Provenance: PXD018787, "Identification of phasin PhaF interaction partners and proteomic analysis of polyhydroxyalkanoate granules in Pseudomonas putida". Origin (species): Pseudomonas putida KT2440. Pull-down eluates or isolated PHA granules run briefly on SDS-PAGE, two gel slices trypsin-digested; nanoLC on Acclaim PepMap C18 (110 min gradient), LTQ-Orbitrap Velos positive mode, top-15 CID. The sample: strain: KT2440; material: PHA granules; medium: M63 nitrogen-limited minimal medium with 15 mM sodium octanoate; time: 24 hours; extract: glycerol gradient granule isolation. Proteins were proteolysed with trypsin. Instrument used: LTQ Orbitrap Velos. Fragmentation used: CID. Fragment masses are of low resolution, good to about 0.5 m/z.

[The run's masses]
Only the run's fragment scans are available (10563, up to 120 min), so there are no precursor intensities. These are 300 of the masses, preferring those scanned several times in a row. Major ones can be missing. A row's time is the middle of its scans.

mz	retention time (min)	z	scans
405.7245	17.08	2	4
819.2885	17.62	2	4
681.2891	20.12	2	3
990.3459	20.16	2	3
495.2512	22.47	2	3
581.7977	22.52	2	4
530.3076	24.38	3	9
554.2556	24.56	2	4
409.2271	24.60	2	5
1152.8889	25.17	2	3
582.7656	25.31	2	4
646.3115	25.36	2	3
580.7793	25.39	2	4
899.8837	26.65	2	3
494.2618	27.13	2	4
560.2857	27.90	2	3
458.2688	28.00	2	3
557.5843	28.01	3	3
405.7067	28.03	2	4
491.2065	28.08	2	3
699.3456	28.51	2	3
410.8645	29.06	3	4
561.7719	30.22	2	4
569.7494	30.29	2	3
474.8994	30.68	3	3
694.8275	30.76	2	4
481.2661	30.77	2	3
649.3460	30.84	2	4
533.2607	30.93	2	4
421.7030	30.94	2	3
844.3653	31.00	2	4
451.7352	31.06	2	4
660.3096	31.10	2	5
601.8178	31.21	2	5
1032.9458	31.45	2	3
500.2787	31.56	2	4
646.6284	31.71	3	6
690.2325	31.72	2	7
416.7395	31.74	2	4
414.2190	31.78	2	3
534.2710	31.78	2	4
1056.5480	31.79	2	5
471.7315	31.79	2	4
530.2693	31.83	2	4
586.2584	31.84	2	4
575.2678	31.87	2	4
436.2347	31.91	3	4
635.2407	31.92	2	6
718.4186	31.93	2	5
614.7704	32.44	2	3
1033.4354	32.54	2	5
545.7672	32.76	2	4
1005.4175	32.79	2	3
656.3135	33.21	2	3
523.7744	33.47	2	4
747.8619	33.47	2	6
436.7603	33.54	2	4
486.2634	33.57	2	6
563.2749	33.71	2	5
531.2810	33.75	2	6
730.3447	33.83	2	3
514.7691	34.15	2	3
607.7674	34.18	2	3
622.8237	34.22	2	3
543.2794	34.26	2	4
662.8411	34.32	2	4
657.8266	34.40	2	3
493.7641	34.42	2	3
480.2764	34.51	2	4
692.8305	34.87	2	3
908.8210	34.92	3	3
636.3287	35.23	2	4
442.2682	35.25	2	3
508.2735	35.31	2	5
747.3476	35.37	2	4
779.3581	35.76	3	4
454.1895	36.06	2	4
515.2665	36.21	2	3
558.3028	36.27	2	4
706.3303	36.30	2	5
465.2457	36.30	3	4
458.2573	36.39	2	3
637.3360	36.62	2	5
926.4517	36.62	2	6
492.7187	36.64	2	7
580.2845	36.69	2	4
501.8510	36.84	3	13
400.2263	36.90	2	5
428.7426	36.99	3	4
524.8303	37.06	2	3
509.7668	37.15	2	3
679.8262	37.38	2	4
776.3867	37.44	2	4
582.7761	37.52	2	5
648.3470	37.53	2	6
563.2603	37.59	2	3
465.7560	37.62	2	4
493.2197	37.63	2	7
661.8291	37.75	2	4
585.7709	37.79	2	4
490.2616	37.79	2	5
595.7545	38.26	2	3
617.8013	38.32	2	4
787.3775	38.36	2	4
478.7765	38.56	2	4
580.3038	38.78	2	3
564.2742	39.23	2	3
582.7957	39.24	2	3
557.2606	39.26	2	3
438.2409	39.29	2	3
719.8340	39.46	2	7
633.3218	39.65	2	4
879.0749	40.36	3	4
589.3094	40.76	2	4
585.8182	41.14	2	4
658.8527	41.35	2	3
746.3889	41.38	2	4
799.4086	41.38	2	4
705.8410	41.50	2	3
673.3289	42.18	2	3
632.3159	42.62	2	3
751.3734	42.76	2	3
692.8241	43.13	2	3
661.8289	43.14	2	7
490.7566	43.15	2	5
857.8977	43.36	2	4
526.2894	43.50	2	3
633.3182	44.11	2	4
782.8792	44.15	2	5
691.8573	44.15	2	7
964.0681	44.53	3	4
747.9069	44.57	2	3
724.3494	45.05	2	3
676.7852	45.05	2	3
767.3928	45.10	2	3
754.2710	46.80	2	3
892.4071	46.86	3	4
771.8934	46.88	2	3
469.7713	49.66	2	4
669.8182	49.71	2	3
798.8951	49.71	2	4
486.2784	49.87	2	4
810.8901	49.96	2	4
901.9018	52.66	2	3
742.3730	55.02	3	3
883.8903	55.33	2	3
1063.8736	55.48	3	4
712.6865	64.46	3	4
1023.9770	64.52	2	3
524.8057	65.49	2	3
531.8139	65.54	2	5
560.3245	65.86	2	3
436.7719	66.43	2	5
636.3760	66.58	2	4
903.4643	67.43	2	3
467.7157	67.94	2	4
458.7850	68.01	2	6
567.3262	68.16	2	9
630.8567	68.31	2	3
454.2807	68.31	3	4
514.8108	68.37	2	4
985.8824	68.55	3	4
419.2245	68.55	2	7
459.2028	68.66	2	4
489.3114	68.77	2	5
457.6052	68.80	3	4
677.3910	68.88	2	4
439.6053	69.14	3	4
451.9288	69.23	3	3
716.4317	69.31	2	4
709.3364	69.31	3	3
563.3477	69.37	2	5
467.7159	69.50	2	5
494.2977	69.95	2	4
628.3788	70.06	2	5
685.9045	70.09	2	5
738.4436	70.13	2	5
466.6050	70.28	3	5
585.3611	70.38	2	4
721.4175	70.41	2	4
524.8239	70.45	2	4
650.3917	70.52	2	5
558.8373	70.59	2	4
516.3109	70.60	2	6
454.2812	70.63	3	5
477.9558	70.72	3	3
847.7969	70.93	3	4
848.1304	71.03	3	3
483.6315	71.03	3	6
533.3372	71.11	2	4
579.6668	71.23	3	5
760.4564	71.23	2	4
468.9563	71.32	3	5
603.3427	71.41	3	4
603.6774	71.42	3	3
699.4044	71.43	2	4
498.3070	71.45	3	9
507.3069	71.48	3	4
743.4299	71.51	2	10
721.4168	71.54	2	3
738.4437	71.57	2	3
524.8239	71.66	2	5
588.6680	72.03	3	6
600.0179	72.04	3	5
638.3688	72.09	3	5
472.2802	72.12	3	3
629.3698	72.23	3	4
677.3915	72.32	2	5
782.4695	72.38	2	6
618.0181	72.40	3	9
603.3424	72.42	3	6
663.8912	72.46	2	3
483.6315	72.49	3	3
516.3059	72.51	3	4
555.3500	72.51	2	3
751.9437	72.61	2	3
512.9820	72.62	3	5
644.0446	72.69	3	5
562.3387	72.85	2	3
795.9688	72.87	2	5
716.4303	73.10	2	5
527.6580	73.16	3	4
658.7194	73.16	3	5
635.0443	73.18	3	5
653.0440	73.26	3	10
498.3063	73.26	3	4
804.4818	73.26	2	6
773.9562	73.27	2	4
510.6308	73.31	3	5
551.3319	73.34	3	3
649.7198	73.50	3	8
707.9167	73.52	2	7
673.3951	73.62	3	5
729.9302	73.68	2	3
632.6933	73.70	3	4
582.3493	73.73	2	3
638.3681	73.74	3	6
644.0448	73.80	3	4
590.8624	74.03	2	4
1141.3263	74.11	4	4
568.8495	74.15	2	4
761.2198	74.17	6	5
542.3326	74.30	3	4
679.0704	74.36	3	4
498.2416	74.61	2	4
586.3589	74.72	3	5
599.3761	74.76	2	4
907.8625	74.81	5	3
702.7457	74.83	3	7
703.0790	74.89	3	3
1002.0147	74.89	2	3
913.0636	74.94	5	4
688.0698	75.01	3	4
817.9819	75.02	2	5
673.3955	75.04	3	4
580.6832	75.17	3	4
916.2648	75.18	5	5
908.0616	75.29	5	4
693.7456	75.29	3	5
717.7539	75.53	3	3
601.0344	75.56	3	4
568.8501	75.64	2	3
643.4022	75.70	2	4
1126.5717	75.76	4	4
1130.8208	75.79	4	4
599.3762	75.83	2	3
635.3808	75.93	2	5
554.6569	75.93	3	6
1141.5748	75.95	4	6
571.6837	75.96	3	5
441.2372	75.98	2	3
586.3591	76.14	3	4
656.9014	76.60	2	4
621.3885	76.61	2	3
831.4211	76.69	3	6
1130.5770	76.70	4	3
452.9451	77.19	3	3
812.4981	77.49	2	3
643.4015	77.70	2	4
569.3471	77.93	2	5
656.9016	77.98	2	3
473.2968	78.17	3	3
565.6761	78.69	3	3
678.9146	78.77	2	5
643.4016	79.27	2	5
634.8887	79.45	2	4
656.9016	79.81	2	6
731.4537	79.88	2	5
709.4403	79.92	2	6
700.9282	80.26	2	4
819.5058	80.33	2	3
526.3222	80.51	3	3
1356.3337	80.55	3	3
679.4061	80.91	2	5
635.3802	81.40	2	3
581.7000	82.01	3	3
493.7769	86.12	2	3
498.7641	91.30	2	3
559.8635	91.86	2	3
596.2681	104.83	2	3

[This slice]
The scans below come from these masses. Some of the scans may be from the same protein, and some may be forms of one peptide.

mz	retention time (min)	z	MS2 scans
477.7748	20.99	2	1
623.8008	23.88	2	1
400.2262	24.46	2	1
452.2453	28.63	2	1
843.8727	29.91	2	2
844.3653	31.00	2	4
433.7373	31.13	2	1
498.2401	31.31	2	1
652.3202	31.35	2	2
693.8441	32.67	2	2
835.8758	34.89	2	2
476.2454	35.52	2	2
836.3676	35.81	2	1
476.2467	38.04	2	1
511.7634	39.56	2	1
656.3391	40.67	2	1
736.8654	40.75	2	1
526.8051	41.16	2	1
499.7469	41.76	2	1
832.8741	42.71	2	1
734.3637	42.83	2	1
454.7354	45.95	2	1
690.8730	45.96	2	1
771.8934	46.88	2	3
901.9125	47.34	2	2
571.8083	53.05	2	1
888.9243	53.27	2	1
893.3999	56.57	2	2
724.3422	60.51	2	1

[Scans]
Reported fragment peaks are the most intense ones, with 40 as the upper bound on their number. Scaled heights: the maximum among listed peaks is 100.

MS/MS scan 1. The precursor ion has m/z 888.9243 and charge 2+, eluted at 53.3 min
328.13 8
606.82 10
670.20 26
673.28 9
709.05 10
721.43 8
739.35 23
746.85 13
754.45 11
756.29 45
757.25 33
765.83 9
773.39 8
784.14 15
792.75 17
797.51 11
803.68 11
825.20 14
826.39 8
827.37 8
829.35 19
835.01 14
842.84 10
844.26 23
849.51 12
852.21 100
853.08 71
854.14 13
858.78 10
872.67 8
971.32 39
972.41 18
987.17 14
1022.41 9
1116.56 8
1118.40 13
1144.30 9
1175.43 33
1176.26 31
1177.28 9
What it could be:
1) GDNDSLGFTNPSQLGVR, 90%
Annotated peaks:
| m/z | ion |
|---|---|
| 756.29 | y7 |
| 971.32 | y9 |
| 972.41 | y9 M+1 |
| 1118.40 | y10 |
| 1175.43 | y11 |
| 1176.26 | y11 M+1 |

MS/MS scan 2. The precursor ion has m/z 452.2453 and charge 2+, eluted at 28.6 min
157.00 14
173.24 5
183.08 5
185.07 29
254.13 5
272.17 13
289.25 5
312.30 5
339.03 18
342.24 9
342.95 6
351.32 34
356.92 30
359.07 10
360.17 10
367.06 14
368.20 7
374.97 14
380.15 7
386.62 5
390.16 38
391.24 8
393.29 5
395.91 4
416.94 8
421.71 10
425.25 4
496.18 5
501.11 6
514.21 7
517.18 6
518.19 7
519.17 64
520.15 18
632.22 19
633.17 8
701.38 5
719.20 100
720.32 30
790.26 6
What it could be:
1) LASLETNR, 99%
Annotated peaks:
| m/z | ion |
|---|---|
| 157.00 | y1-H2O or a2 |
| 185.07 | b2 |
| 254.13 | b3-H2O |
| 272.17 | b3 |
| 351.32 | y6-H2O 2+ |
| 360.17 | y6 2+ |
| 390.16 | y3 |
| 391.24 | y3 M+1 |
| 496.18 | b5-H2O |
| 501.11 | y4-H2O |
| 514.21 | b5 |
| 519.17 | y4 |
| 520.15 | y4 M+1 |
| 632.22 | y5 |
| 633.17 | y5 M+1 |
| 719.20 | y6 |
| 720.32 | y6 M+1 |
| 790.26 | y7 |

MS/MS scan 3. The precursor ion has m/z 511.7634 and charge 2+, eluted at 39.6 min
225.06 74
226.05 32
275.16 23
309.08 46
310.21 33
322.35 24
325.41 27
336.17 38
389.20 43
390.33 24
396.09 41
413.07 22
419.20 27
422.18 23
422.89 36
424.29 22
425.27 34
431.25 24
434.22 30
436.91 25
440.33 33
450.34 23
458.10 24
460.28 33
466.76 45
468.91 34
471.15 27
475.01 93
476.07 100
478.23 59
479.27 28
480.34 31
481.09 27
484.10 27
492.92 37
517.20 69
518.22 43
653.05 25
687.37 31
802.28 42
What it could be:
1) YGDGAVNAKK, 90%
Annotated peaks:
| m/z | ion |
|---|---|
| 275.16 | y2 |
| 336.17 | b3 |
| 460.28 | y4 |
| 687.37 | y7 |
| 802.28 | y8 |

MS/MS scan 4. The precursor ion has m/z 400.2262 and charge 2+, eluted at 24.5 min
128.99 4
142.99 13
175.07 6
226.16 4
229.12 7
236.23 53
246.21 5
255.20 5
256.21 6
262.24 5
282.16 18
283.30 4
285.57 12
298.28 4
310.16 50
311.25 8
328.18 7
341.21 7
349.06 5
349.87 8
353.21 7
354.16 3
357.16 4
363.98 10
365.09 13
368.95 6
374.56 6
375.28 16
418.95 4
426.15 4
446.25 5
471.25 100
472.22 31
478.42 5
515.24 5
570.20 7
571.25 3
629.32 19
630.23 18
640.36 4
What it could be:
1) EVVPQAR isolated at M+1, 99%
Annotated peaks:
| m/z | ion |
|---|---|
| 175.07 | y1 |
| 236.23 | y4 2+ |
| 246.21 | y2 |
| 285.57 | y5 2+ |
| 310.16 | b3-H2O |
| 328.18 | b3 |
| 357.16 | y3-NH3 |
| 471.25 | y4 |
| 472.22 | y4 M+1 |

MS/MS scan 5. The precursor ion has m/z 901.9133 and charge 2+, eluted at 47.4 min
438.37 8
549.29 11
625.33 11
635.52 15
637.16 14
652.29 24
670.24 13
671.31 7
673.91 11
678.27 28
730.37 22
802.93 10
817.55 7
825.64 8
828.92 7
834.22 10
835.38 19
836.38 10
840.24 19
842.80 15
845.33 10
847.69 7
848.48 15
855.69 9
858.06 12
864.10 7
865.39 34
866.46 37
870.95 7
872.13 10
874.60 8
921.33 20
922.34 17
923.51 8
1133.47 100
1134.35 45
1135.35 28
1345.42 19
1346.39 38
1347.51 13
What it could be:
1) QAGSNPDPDSGVEQVFR, 90%
Annotated peaks:
| m/z | ion |
|---|---|
| 549.29 | y4 |
| 652.29 | b7-H2O |
| 670.24 | b7 |
| 671.31 | b7 M+1 |
| 678.27 | y5 |
| 730.37 | y13 2+ |
| 828.92 | y16-H2O 2+ |
| 921.33 | y8 |
| 1133.47 | y10 |
| 1134.35 | y10 M+1 |
| 1345.42 | y12 |

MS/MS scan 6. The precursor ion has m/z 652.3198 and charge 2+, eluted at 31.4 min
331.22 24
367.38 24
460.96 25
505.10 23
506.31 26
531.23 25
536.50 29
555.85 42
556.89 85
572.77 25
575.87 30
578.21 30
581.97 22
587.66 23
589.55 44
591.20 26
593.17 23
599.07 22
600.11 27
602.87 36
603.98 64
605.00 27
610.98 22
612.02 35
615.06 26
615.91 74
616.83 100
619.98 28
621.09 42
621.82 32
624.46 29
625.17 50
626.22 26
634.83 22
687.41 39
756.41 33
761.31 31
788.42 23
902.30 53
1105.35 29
What it could be:
1) AQMANTGVEVQR, 90%
Annotated peaks:
| m/z | ion |
|---|---|
| 331.22 | b3 |
| 531.23 | y4 |
| 599.07 | b6-H2O |
| 600.11 | b6-NH3 |
| 616.83 | y11 2+ |
| 687.41 | y6 |
| 788.42 | y7 |
| 902.30 | y8 or b9 |

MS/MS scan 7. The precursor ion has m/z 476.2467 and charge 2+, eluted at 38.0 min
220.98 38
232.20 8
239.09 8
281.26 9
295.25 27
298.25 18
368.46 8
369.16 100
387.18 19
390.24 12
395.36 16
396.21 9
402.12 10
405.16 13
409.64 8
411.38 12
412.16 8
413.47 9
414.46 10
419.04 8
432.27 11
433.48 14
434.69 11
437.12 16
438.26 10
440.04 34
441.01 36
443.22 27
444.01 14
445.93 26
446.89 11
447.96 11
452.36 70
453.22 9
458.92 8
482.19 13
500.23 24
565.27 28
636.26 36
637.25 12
What it could be:
1) DTVALGYGR, 99%
Annotated peaks:
| m/z | ion |
|---|---|
| 232.20 | y2 |
| 368.46 | y7 2+ |
| 369.16 | b4-H2O |
| 387.18 | b4 |
| 419.04 | y8 2+ |
| 452.36 | y4 |
| 453.22 | y4 M+1 |
| 482.19 | b5-H2O |
| 500.23 | b5 |
| 565.27 | y5 |
| 636.26 | y6 |
| 637.25 | y6 M+1 |

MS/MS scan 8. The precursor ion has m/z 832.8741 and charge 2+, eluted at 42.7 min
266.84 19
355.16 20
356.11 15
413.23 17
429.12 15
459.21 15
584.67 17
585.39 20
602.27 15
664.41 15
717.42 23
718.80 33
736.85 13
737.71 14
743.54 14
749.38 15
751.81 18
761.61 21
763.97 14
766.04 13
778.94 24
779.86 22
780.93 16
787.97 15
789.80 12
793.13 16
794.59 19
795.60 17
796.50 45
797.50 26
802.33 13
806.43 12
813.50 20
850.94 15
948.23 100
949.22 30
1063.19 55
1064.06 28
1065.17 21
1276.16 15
What it could be:
1) VAAFNVDPESN(+0.98)GNSSR, 50%
2) VAAFNVDPESNGN(+0.98)SSR, 10%
Annotated peaks (best match):
| m/z | ion |
|---|---|
| 585.39 | b6-NH3 |
| 602.27 | b6 |
| 717.42 | b7 |
| 796.50 | b8-H2O |
| 797.50 | b8-H2O M+1 |
| 948.23 | y9 |
| 949.22 | y9 M+1 |
| 1063.19 | y10 |
| 1064.06 | y10 M+1 |

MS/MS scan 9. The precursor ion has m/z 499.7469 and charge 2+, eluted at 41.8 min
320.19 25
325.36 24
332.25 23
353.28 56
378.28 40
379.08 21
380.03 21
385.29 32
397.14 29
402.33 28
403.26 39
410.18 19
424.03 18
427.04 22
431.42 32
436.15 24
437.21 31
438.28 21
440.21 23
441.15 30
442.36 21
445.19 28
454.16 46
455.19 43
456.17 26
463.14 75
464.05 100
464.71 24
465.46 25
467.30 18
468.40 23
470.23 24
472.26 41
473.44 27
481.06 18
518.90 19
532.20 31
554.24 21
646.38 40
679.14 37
What it could be:
1) FGDFTAVNK, 90%
Annotated peaks:
| m/z | ion |
|---|---|
| 320.19 | b3 |
| 431.42 | y4 |
| 467.30 | b4 |
| 532.20 | y5 |
| 679.14 | y6 |

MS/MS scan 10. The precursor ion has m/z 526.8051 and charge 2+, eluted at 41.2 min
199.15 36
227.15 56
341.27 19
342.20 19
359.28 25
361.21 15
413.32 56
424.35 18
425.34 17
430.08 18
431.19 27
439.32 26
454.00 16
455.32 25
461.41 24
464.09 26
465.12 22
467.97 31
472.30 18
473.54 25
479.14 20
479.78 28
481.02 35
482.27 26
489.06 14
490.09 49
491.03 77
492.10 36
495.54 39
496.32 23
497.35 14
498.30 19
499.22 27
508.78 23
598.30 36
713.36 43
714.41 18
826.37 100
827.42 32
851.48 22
What it could be:
1) ILLDAPAPSR, 99%
Annotated peaks:
| m/z | ion |
|---|---|
| 199.15 | a2 |
| 227.15 | b2 |
| 341.27 | y3-H2O |
| 359.28 | y3 |
| 430.08 | y4 |
| 455.32 | b4 |
| 498.30 | a5 |
| 598.30 | y6 |
| 713.36 | y7 |
| 714.41 | y7 M+1 |
| 826.37 | y8 |
| 827.42 | y8 M+1 |

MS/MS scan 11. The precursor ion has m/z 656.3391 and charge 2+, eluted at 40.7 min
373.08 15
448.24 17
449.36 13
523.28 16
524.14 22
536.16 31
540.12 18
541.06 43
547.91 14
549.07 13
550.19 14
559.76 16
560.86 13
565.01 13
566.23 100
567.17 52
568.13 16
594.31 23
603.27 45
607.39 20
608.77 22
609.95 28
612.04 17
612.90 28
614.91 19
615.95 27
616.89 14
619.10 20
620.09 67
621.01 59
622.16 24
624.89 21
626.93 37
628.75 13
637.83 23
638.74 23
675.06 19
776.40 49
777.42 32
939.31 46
What it could be:
1) VSDAYTNITTVK, 90%
Annotated peaks:
| m/z | ion |
|---|---|
| 373.08 | b4 |
| 448.24 | y4 |
| 536.16 | b5 |
| 619.10 | b6-H2O |
| 776.40 | y7 |
| 777.42 | y7 M+1 |
| 939.31 | y8 |

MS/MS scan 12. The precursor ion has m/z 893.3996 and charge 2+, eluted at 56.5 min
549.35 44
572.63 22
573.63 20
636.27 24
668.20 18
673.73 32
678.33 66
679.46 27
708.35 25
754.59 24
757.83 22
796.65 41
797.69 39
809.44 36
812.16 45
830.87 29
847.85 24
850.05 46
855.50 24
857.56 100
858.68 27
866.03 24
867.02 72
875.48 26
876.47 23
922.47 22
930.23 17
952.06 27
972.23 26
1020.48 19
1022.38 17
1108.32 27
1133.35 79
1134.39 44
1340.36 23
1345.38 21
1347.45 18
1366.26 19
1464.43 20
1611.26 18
Compared with scan 5, this peptide measures about 17.03 Da lighter. Shared peaks include that scan's y4, y5, y10 and y12.
What it could be:
1) (-17.03)-QAGSNPDPDSGVEQVFR, 90%
Annotated peaks:
| m/z | ion |
|---|---|
| 549.35 | y4 |
| 636.27 | b7-NH3 |
| 673.73 | y12 2+ |
| 678.33 | y5 |
| 679.46 | y5 M+1 |
| 952.06 | b10 |
| 1108.32 | b12 |
| 1133.35 | y10 |
| 1134.39 | y10 M+1 |
| 1345.38 | y12 |
| 1347.45 | b14-H2O |
| 1464.43 | b15 |

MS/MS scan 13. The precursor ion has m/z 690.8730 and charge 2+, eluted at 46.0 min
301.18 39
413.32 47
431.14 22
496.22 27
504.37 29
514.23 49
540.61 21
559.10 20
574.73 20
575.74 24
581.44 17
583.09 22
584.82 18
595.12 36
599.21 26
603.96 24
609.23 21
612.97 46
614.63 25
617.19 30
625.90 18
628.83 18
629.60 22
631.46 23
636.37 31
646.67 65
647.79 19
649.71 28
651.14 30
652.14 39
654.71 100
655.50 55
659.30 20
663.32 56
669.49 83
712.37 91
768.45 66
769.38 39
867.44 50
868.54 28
What it could be:
1) EGDLVVVPPNSVR, 90%
Annotated peaks:
| m/z | ion |
|---|---|
| 496.22 | b5-H2O |
| 514.23 | b5 |
| 540.61 | y10 2+ |
| 669.49 | y6 |
| 712.37 | b7 |
| 768.45 | y7 |
| 769.38 | y7 M+1 |
| 867.44 | y8 |
| 868.54 | y8 M+1 |

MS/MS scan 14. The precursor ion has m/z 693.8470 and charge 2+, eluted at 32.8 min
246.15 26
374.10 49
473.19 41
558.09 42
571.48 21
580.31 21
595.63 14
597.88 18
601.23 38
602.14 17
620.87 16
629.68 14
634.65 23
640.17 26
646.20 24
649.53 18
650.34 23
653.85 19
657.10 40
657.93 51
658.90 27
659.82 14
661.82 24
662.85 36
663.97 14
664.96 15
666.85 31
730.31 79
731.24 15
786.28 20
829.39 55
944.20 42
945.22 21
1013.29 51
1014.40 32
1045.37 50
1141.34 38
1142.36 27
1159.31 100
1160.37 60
What it could be:
1) (+57.02)-AVNTDVEQVQAR, 70%
Annotated peaks:
| m/z | ion |
|---|---|
| 246.15 | y2 |
| 374.10 | y3 |
| 473.19 | y4 |
| 558.09 | b5 |
| 580.31 | y10 2+ |
| 601.23 | y5 |
| 602.14 | y5 M+1 |
| 620.87 | y11-H2O 2+ |
| 629.68 | y11 2+ |
| 640.17 | b6-NH3 |
| 657.10 | b6 |
| 730.31 | y6 |
| 731.24 | y6 M+1 |
| 786.28 | b7 |
| 829.39 | y7 |
| 944.20 | y8 |
| 945.22 | y8 M+1 |
| 1013.29 | b9 |
| 1014.40 | b9 M+1 |
| 1045.37 | y9 |
| 1141.34 | b10 |
| 1142.36 | b10 M+1 |
| 1159.31 | y10 |
| 1160.37 | y10 M+1 |

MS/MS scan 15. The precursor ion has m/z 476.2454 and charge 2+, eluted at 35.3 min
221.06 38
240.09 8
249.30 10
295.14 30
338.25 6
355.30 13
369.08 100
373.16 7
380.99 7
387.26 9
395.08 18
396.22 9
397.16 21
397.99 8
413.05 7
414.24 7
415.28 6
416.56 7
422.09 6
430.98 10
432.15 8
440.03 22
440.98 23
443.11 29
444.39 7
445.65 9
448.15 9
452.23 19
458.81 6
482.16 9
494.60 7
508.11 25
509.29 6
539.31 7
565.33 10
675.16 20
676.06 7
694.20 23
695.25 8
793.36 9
Same precursor as scan 7, but 3 min earlier. Shared peaks include scan 7's b4, y4 and y5.
What it could be:
1) DTVALGYGR, 80%
Annotated peaks:
| m/z | ion |
|---|---|
| 369.08 | b4-H2O |
| 387.26 | b4 |
| 395.08 | y3 |
| 452.23 | y4 |
| 482.16 | b5-H2O |
| 539.31 | b6-H2O |
| 565.33 | y5 |

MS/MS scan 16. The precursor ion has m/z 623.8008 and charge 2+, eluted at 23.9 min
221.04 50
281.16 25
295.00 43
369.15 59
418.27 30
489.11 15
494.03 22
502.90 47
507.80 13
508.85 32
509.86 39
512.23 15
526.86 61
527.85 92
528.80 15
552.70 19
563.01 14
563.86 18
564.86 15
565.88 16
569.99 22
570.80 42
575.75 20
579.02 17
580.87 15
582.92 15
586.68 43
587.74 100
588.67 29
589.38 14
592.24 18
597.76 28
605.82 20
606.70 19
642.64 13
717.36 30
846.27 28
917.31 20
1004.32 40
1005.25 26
What it could be:
1) LESAENNAATAR, 99%
Annotated peaks:
| m/z | ion |
|---|---|
| 418.27 | y4 |
| 489.11 | y5 |
| 502.90 | y10 2+ |
| 512.23 | b5-H2O |
| 717.36 | y7 |
| 846.27 | y8 |
| 917.31 | y9 |
| 1004.32 | y10 |
| 1005.25 | y10 M+1 |

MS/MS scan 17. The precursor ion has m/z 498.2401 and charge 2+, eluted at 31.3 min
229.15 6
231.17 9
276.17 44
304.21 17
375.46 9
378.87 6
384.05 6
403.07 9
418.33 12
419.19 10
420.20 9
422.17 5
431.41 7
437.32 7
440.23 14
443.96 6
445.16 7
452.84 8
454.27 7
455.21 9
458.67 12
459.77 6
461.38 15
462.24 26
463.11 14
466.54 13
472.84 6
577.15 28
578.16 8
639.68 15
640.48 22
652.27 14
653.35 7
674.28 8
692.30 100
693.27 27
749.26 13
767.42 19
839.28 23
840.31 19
What it could be:
1) (+57.02)-VFDSSVER, 60%
Annotated peaks:
| m/z | ion |
|---|---|
| 276.17 | a2 |
| 304.21 | y2 or b2 |
| 403.07 | y3 |
| 577.15 | y5 |
| 578.16 | y5 M+1 |
| 674.28 | b6-H2O or y6-H2O |
| 692.30 | y6 |
| 693.27 | y6 M+1 |
| 839.28 | y7 |

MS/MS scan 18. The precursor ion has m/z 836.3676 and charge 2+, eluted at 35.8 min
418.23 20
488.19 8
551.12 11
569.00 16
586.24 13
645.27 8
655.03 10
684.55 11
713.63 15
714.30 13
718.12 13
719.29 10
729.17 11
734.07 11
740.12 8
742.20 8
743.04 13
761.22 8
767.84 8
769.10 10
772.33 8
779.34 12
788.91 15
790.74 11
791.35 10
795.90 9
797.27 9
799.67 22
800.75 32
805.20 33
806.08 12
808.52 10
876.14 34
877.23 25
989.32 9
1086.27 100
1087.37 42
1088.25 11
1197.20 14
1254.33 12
What it could be:
1) GMGPDQPIASNADAN(+0.98)GR, 90%
Annotated peaks:
| m/z | ion |
|---|---|
| 418.23 | y4 |
| 569.00 | b6-NH3 |
| 586.24 | b6 |
| 655.03 | a7 |
| 713.63 | y14 2+ |
| 718.12 | y7 |
| 742.20 | y15 2+ |
| 805.20 | y8 |
| 806.08 | y8 M+1 |
| 876.14 | y9 |
| 989.32 | y10 |
| 1086.27 | y11 |
| 1087.37 | y11 M+1 |
| 1254.33 | b13 |

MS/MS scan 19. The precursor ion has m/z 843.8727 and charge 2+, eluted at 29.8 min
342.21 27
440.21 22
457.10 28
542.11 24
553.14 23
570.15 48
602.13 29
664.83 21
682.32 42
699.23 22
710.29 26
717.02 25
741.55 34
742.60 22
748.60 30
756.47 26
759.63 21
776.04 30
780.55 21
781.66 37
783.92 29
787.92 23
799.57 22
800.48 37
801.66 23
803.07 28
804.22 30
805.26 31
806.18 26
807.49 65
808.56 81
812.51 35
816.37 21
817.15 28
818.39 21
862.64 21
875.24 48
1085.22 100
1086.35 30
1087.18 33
What it could be:
1) GM(+15.99)GPDQPIASNADANGR, 90%
Annotated peaks:
| m/z | ion |
|---|---|
| 602.13 | b6 |
| 664.83 | y13 2+ |
| 699.23 | b7 or y7-H2O |
| 804.22 | y8 |
| 875.24 | y9 |
| 1085.22 | y11 |
| 1086.35 | y11 M+1 |

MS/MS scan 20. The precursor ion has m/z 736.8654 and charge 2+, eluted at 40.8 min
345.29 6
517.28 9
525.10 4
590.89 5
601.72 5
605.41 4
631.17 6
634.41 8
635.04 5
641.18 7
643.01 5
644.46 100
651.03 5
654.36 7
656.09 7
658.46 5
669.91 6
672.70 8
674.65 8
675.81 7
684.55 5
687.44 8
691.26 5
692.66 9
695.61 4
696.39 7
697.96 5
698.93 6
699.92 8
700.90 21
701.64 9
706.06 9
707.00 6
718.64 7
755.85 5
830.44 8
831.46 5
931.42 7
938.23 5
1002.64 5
What it could be:
1) ANPDGSTVTIGDVAR, 90%
Annotated peaks:
| m/z | ion |
|---|---|
| 345.29 | y3 |
| 517.28 | y5 |
| 525.10 | b6-NH3 |
| 644.46 | y13 2+ |
| 701.64 | y14 2+ |
| 830.44 | y8 |
| 831.46 | y8 M+1 |
| 931.42 | y9 |

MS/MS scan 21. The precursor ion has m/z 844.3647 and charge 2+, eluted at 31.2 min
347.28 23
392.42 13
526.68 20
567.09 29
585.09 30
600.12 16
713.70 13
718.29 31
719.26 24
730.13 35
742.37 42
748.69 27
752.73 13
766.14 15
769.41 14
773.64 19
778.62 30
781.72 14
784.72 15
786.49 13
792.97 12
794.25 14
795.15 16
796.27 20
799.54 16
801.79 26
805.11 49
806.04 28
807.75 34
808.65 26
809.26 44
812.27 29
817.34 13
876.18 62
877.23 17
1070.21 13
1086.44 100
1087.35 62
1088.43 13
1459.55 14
Compared with scan 18, the neutral mass is about 15.99 Da heavier. The peaks in common include scan 18's y7, y8, y9, y11, y14 2+ and y15 2+.
What it could be:
1) GM(+15.99)GPDQPIASNADAN(+0.98)GR, 80%
Annotated peaks:
| m/z | ion |
|---|---|
| 347.28 | y3 |
| 585.09 | b6-NH3 |
| 713.70 | y14 2+ |
| 718.29 | y7 |
| 742.37 | y15 2+ |
| 794.25 | b8-H2O |
| 795.15 | b8-NH3 |
| 805.11 | y8 |
| 806.04 | y8 M+1 |
| 812.27 | b8 |
| 876.18 | y9 |
| 877.23 | y9 M+1 |
| 1086.44 | y11 |
| 1087.35 | y11 M+1 |

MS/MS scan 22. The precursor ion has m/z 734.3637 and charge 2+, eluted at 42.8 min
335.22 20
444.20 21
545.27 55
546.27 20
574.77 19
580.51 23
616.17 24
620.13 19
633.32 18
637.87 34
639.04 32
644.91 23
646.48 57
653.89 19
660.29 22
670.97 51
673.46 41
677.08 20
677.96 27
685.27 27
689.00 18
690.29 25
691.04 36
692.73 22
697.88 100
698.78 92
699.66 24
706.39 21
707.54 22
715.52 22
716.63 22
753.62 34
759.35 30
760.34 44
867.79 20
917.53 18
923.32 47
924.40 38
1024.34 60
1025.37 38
What it could be:
1) ATDGVTYSGVEQLK, 90%
Annotated peaks:
| m/z | ion |
|---|---|
| 444.20 | b5 |
| 545.27 | b6 |
| 546.27 | b6 M+1 |
| 616.17 | y5 |
| 673.46 | y6 |
| 690.29 | b7-H2O |
| 760.34 | y7 |
| 923.32 | y8 |
| 1024.34 | y9 |
| 1025.37 | y9 M+1 |

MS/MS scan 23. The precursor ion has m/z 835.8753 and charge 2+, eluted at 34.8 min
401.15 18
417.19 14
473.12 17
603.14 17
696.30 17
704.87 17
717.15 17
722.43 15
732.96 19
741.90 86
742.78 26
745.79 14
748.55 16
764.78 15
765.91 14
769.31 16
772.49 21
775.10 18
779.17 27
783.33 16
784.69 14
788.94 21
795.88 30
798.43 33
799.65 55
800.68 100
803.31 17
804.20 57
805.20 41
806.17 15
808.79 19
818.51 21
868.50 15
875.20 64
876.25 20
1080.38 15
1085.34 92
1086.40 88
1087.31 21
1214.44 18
Relative to scan 19, this peptide measures about 15.99 Da lighter. Shared peaks include that scan's y8, y9 and y11.
What it could be:
1) GMGPDQPIASNADANGR, 90%
Annotated peaks:
| m/z | ion |
|---|---|
| 417.19 | y4 |
| 603.14 | y6 |
| 717.15 | y7 |
| 741.90 | y15 2+ |
| 779.17 | b8-NH3 |
| 804.20 | y8 |
| 875.20 | y9 |
| 876.25 | y9 M+1 |
| 1085.34 | y11 |

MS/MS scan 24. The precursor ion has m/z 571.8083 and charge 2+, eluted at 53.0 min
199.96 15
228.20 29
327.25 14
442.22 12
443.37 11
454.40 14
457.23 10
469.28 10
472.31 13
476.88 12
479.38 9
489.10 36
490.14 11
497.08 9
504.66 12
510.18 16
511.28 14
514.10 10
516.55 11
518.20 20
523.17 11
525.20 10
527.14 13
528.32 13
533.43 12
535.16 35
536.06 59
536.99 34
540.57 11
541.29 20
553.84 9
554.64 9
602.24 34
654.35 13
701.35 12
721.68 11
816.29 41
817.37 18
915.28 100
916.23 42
What it could be:
1) NIVDVLDAQR, 99%
Annotated peaks:
| m/z | ion |
|---|---|
| 199.96 | a2 |
| 228.20 | b2 |
| 327.25 | b3 |
| 442.22 | b4 |
| 489.10 | y4 |
| 490.14 | y4 M+1 |
| 523.17 | b5-H2O |
| 541.29 | b5 |
| 602.24 | y5 |
| 654.35 | b6 |
| 701.35 | y6 |
| 816.29 | y7 |
| 817.37 | y7 M+1 |
| 915.28 | y8 |
| 916.23 | y8 M+1 |

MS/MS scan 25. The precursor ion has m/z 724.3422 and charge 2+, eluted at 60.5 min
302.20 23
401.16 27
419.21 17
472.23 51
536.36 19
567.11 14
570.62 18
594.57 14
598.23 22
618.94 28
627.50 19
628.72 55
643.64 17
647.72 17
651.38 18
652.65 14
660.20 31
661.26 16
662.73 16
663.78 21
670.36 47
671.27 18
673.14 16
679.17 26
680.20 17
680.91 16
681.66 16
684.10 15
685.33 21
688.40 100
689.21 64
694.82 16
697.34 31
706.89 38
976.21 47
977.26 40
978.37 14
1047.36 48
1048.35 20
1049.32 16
What it could be:
1) DDAVAPWFAAAGEK, 60%
Annotated peaks:
| m/z | ion |
|---|---|
| 302.20 | b3 |
| 401.16 | b4 |
| 472.23 | b5 |
| 976.21 | y9 |
| 1047.36 | y10 |
| 1048.35 | y10 M+1 |

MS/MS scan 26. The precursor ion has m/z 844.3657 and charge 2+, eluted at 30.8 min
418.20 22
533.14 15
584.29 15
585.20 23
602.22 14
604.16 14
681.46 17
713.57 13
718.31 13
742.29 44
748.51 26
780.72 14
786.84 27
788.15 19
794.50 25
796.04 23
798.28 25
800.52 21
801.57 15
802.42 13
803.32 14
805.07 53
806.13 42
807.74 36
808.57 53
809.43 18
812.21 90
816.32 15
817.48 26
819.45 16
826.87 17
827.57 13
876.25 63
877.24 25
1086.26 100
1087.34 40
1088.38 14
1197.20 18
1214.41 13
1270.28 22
Compared with scan 18, the neutral mass is about 16.00 Da heavier. Shared peaks include scan 18's y4, y7, y8, y9, y11, y14 2+ and y15 2+. Moved by the same mass: scan 18's b6 to 602.22, b13 to 1270.28.
What it could be:
1) GM(+15.99)GPDQPIASNADAN(+0.98)GR, 90%
Annotated peaks:
| m/z | ion |
|---|---|
| 418.20 | y4 |
| 533.14 | y5 |
| 585.20 | b6-NH3 |
| 602.22 | b6 |
| 604.16 | y6 |
| 713.57 | y14 2+ |
| 718.31 | y7 |
| 742.29 | y15 2+ |
| 788.15 | y8-NH3 |
| 805.07 | y8 |
| 812.21 | b8 |
| 876.25 | y9 |
| 877.24 | y9 M+1 |
| 1086.26 | y11 |
| 1087.34 | y11 M+1 |
| 1214.41 | y12 |
| 1270.28 | b13 |

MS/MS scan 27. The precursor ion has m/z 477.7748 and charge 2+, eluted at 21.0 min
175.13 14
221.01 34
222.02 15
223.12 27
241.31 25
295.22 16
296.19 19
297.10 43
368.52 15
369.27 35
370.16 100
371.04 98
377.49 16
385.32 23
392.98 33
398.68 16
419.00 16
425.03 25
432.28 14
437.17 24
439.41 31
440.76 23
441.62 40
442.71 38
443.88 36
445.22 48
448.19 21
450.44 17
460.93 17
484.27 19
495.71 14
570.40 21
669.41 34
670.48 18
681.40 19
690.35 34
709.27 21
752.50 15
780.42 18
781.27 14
What it could be:
1) REVVPQAR, 90%
Annotated peaks:
| m/z | ion |
|---|---|
| 175.13 | y1 |
| 385.32 | b3 |
| 484.27 | b4 |
| 570.40 | y5 |
| 669.41 | y6 |
| 670.48 | y6 M+1 |
| 709.27 | b6 |
| 780.42 | b7 |

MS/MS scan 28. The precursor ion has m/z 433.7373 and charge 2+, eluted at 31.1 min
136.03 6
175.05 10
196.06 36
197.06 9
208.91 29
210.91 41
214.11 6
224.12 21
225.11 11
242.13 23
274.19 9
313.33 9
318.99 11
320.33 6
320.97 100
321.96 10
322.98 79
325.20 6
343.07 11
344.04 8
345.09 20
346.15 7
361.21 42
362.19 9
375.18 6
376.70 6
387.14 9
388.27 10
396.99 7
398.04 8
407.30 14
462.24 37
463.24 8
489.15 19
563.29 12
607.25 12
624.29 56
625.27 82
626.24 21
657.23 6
What it could be:
1) QLYTSVR, 99%
Annotated peaks:
| m/z | ion |
|---|---|
| 136.03 | immonium Y |
| 175.05 | y1 |
| 214.11 | a2 |
| 224.12 | b2-H2O |
| 242.13 | b2 |
| 274.19 | y2 |
| 313.33 | y5 2+ |
| 361.21 | y3 |
| 362.19 | y3 M+1 |
| 387.14 | b3-H2O |
| 462.24 | y4 |
| 463.24 | y4 M+1 |
| 489.15 | b4-NH3 |
| 625.27 | y5 |
| 626.24 | y5 M+1 |

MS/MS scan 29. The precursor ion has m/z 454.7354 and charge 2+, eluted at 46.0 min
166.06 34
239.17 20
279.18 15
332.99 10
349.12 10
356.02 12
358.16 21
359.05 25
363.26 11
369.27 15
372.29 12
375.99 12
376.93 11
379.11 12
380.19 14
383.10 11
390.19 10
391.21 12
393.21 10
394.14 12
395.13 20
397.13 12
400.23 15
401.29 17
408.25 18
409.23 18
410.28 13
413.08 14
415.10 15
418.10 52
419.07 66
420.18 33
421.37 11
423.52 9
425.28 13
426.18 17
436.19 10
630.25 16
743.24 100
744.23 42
What it could be:
1) GKSVEEIF, 98%
Annotated peaks:
| m/z | ion |
|---|---|
| 166.06 | y1 |
| 279.18 | y2 |
| 372.29 | b4 or b7 2+ |
| 390.19 | y3-H2O |
| 408.25 | y3 |
| 426.18 | y7 2+ |
| 630.25 | b6 |
| 743.24 | b7 |
| 744.23 | b7 M+1 |

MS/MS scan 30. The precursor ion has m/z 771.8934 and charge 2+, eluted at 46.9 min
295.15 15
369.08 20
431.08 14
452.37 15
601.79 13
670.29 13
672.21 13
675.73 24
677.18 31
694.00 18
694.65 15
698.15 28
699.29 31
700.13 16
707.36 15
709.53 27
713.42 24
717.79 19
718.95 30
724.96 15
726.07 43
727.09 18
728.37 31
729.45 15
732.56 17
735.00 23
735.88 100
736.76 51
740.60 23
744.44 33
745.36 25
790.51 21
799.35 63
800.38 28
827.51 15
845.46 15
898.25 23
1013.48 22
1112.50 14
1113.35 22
What it could be:
1) STEIVDVTPEEVPK, 99%
Annotated peaks:
| m/z | ion |
|---|---|
| 431.08 | b4 |
| 698.15 | y6 |
| 728.37 | y13 2+ |
| 744.44 | b7 |
| 799.35 | y7 |
| 800.38 | y7 M+1 |
| 845.46 | b8 |
| 898.25 | y8 |
| 1013.48 | y9 |
| 1112.50 | y10 |

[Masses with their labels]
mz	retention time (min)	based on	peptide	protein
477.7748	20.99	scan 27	REVVPQAR	Outer membrane efflux protein (Q88DA4)
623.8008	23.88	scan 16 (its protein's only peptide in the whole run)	LESAENNAATAR	Lipoprotein OprI (Q88HW7) (rests on one peptide)
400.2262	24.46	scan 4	EVVPQAR isolated at M+1	Outer membrane efflux protein (Q88DA4)
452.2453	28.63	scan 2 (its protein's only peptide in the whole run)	LASLETNR	Uncharacterized protein (Q88LS9) (rests on one peptide)
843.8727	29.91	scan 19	GM(+15.99)GPDQPIASNADANGR	yiaD
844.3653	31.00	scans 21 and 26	GM(+15.99)GPDQPIASNADAN(+0.98)GR	yiaD
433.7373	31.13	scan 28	QLYTSVR	Outer membrane efflux protein (Q88DA4)
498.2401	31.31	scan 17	(+57.02)-VFDSSVER (uncertain)	fklB-II, if the peptide is right
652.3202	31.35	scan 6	AQMANTGVEVQR	yiaD
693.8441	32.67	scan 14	(+57.02)-AVNTDVEQVQAR (uncertain)	Outer membrane efflux protein (Q88DA4), if the peptide is right
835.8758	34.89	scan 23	GMGPDQPIASNADANGR	yiaD
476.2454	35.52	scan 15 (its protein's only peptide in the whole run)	DTVALGYGR (uncertain)	oprB-III, if the peptide is right (rests on one peptide)
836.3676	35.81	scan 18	GMGPDQPIASNADAN(+0.98)GR	yiaD
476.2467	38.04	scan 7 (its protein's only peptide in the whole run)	DTVALGYGR	oprB-III (rests on one peptide)
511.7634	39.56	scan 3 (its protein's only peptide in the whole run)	YGDGAVNAKK	Aldehyde oxidase and xanthine dehydrogenase (A0A140FWL5) (rests on one peptide)
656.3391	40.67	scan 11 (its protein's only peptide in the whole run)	VSDAYTNITTVK	Uncharacterized ABC transporter ATP-binding protein HI_1051 (Q88JM1) (rests on one peptide)
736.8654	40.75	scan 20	ANPDGSTVTIGDVAR	mexB
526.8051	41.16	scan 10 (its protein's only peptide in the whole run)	ILLDAPAPSR	ER-bound oxygenase mpaB/mpaB'/Rubber oxygenase catalytic domain-containing protein (Q88DW5) (rests on one peptide)
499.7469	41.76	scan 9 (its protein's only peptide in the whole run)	FGDFTAVNK	rbbA (rests on one peptide)
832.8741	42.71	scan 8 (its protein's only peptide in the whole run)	VAAFNVDPESN(+0.98)GNSSR (uncertain)	oprB-III, if the peptide is right (rests on one peptide)
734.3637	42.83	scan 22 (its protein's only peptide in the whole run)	ATDGVTYSGVEQLK	Phospholipid/glycerol acyltransferase domain-containing protein (Q88PU2) (rests on one peptide)
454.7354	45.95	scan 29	GKSVEEIF	rpsE
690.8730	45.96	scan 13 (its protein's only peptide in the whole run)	EGDLVVVPPNSVR	DUF6602 domain-containing protein (Q88GL4) (rests on one peptide)
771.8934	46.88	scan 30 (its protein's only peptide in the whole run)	STEIVDVTPEEVPK	lpxH (rests on one peptide)
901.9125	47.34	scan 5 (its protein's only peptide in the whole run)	QAGSNPDPDSGVEQVFR	tolQ (rests on one peptide)
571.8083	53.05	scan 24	NIVDVLDAQR	Outer membrane efflux protein (Q88DA4)
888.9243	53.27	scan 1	GDNDSLGFTNPSQLGVR	Outer membrane efflux protein (Q88DA4)
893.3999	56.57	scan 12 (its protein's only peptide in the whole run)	(-17.03)-QAGSNPDPDSGVEQVFR	tolQ (rests on one peptide)
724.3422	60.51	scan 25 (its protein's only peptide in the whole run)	DDAVAPWFAAAGEK (uncertain)	DUF945 domain-containing protein (Q88NH9), if the peptide is right (rests on one peptide)

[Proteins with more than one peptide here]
- Scans 1, 4, 24, 27 and 28: 5 peptides of Outer membrane efflux protein (PP_4923, Q88DA4). These scans cover residues 57-64, 289-305 and 399-415 of its 477 residues. Scan 14 may belong here too.
- Scans 6, 18, 19, 23 and 26: 2 peptides of OmpA/MotB domain-containing protein (yiaD, Q88PS5). These scans cover residues 92-103 and 192-208 of its 236 residues. Scan 21 may belong here too.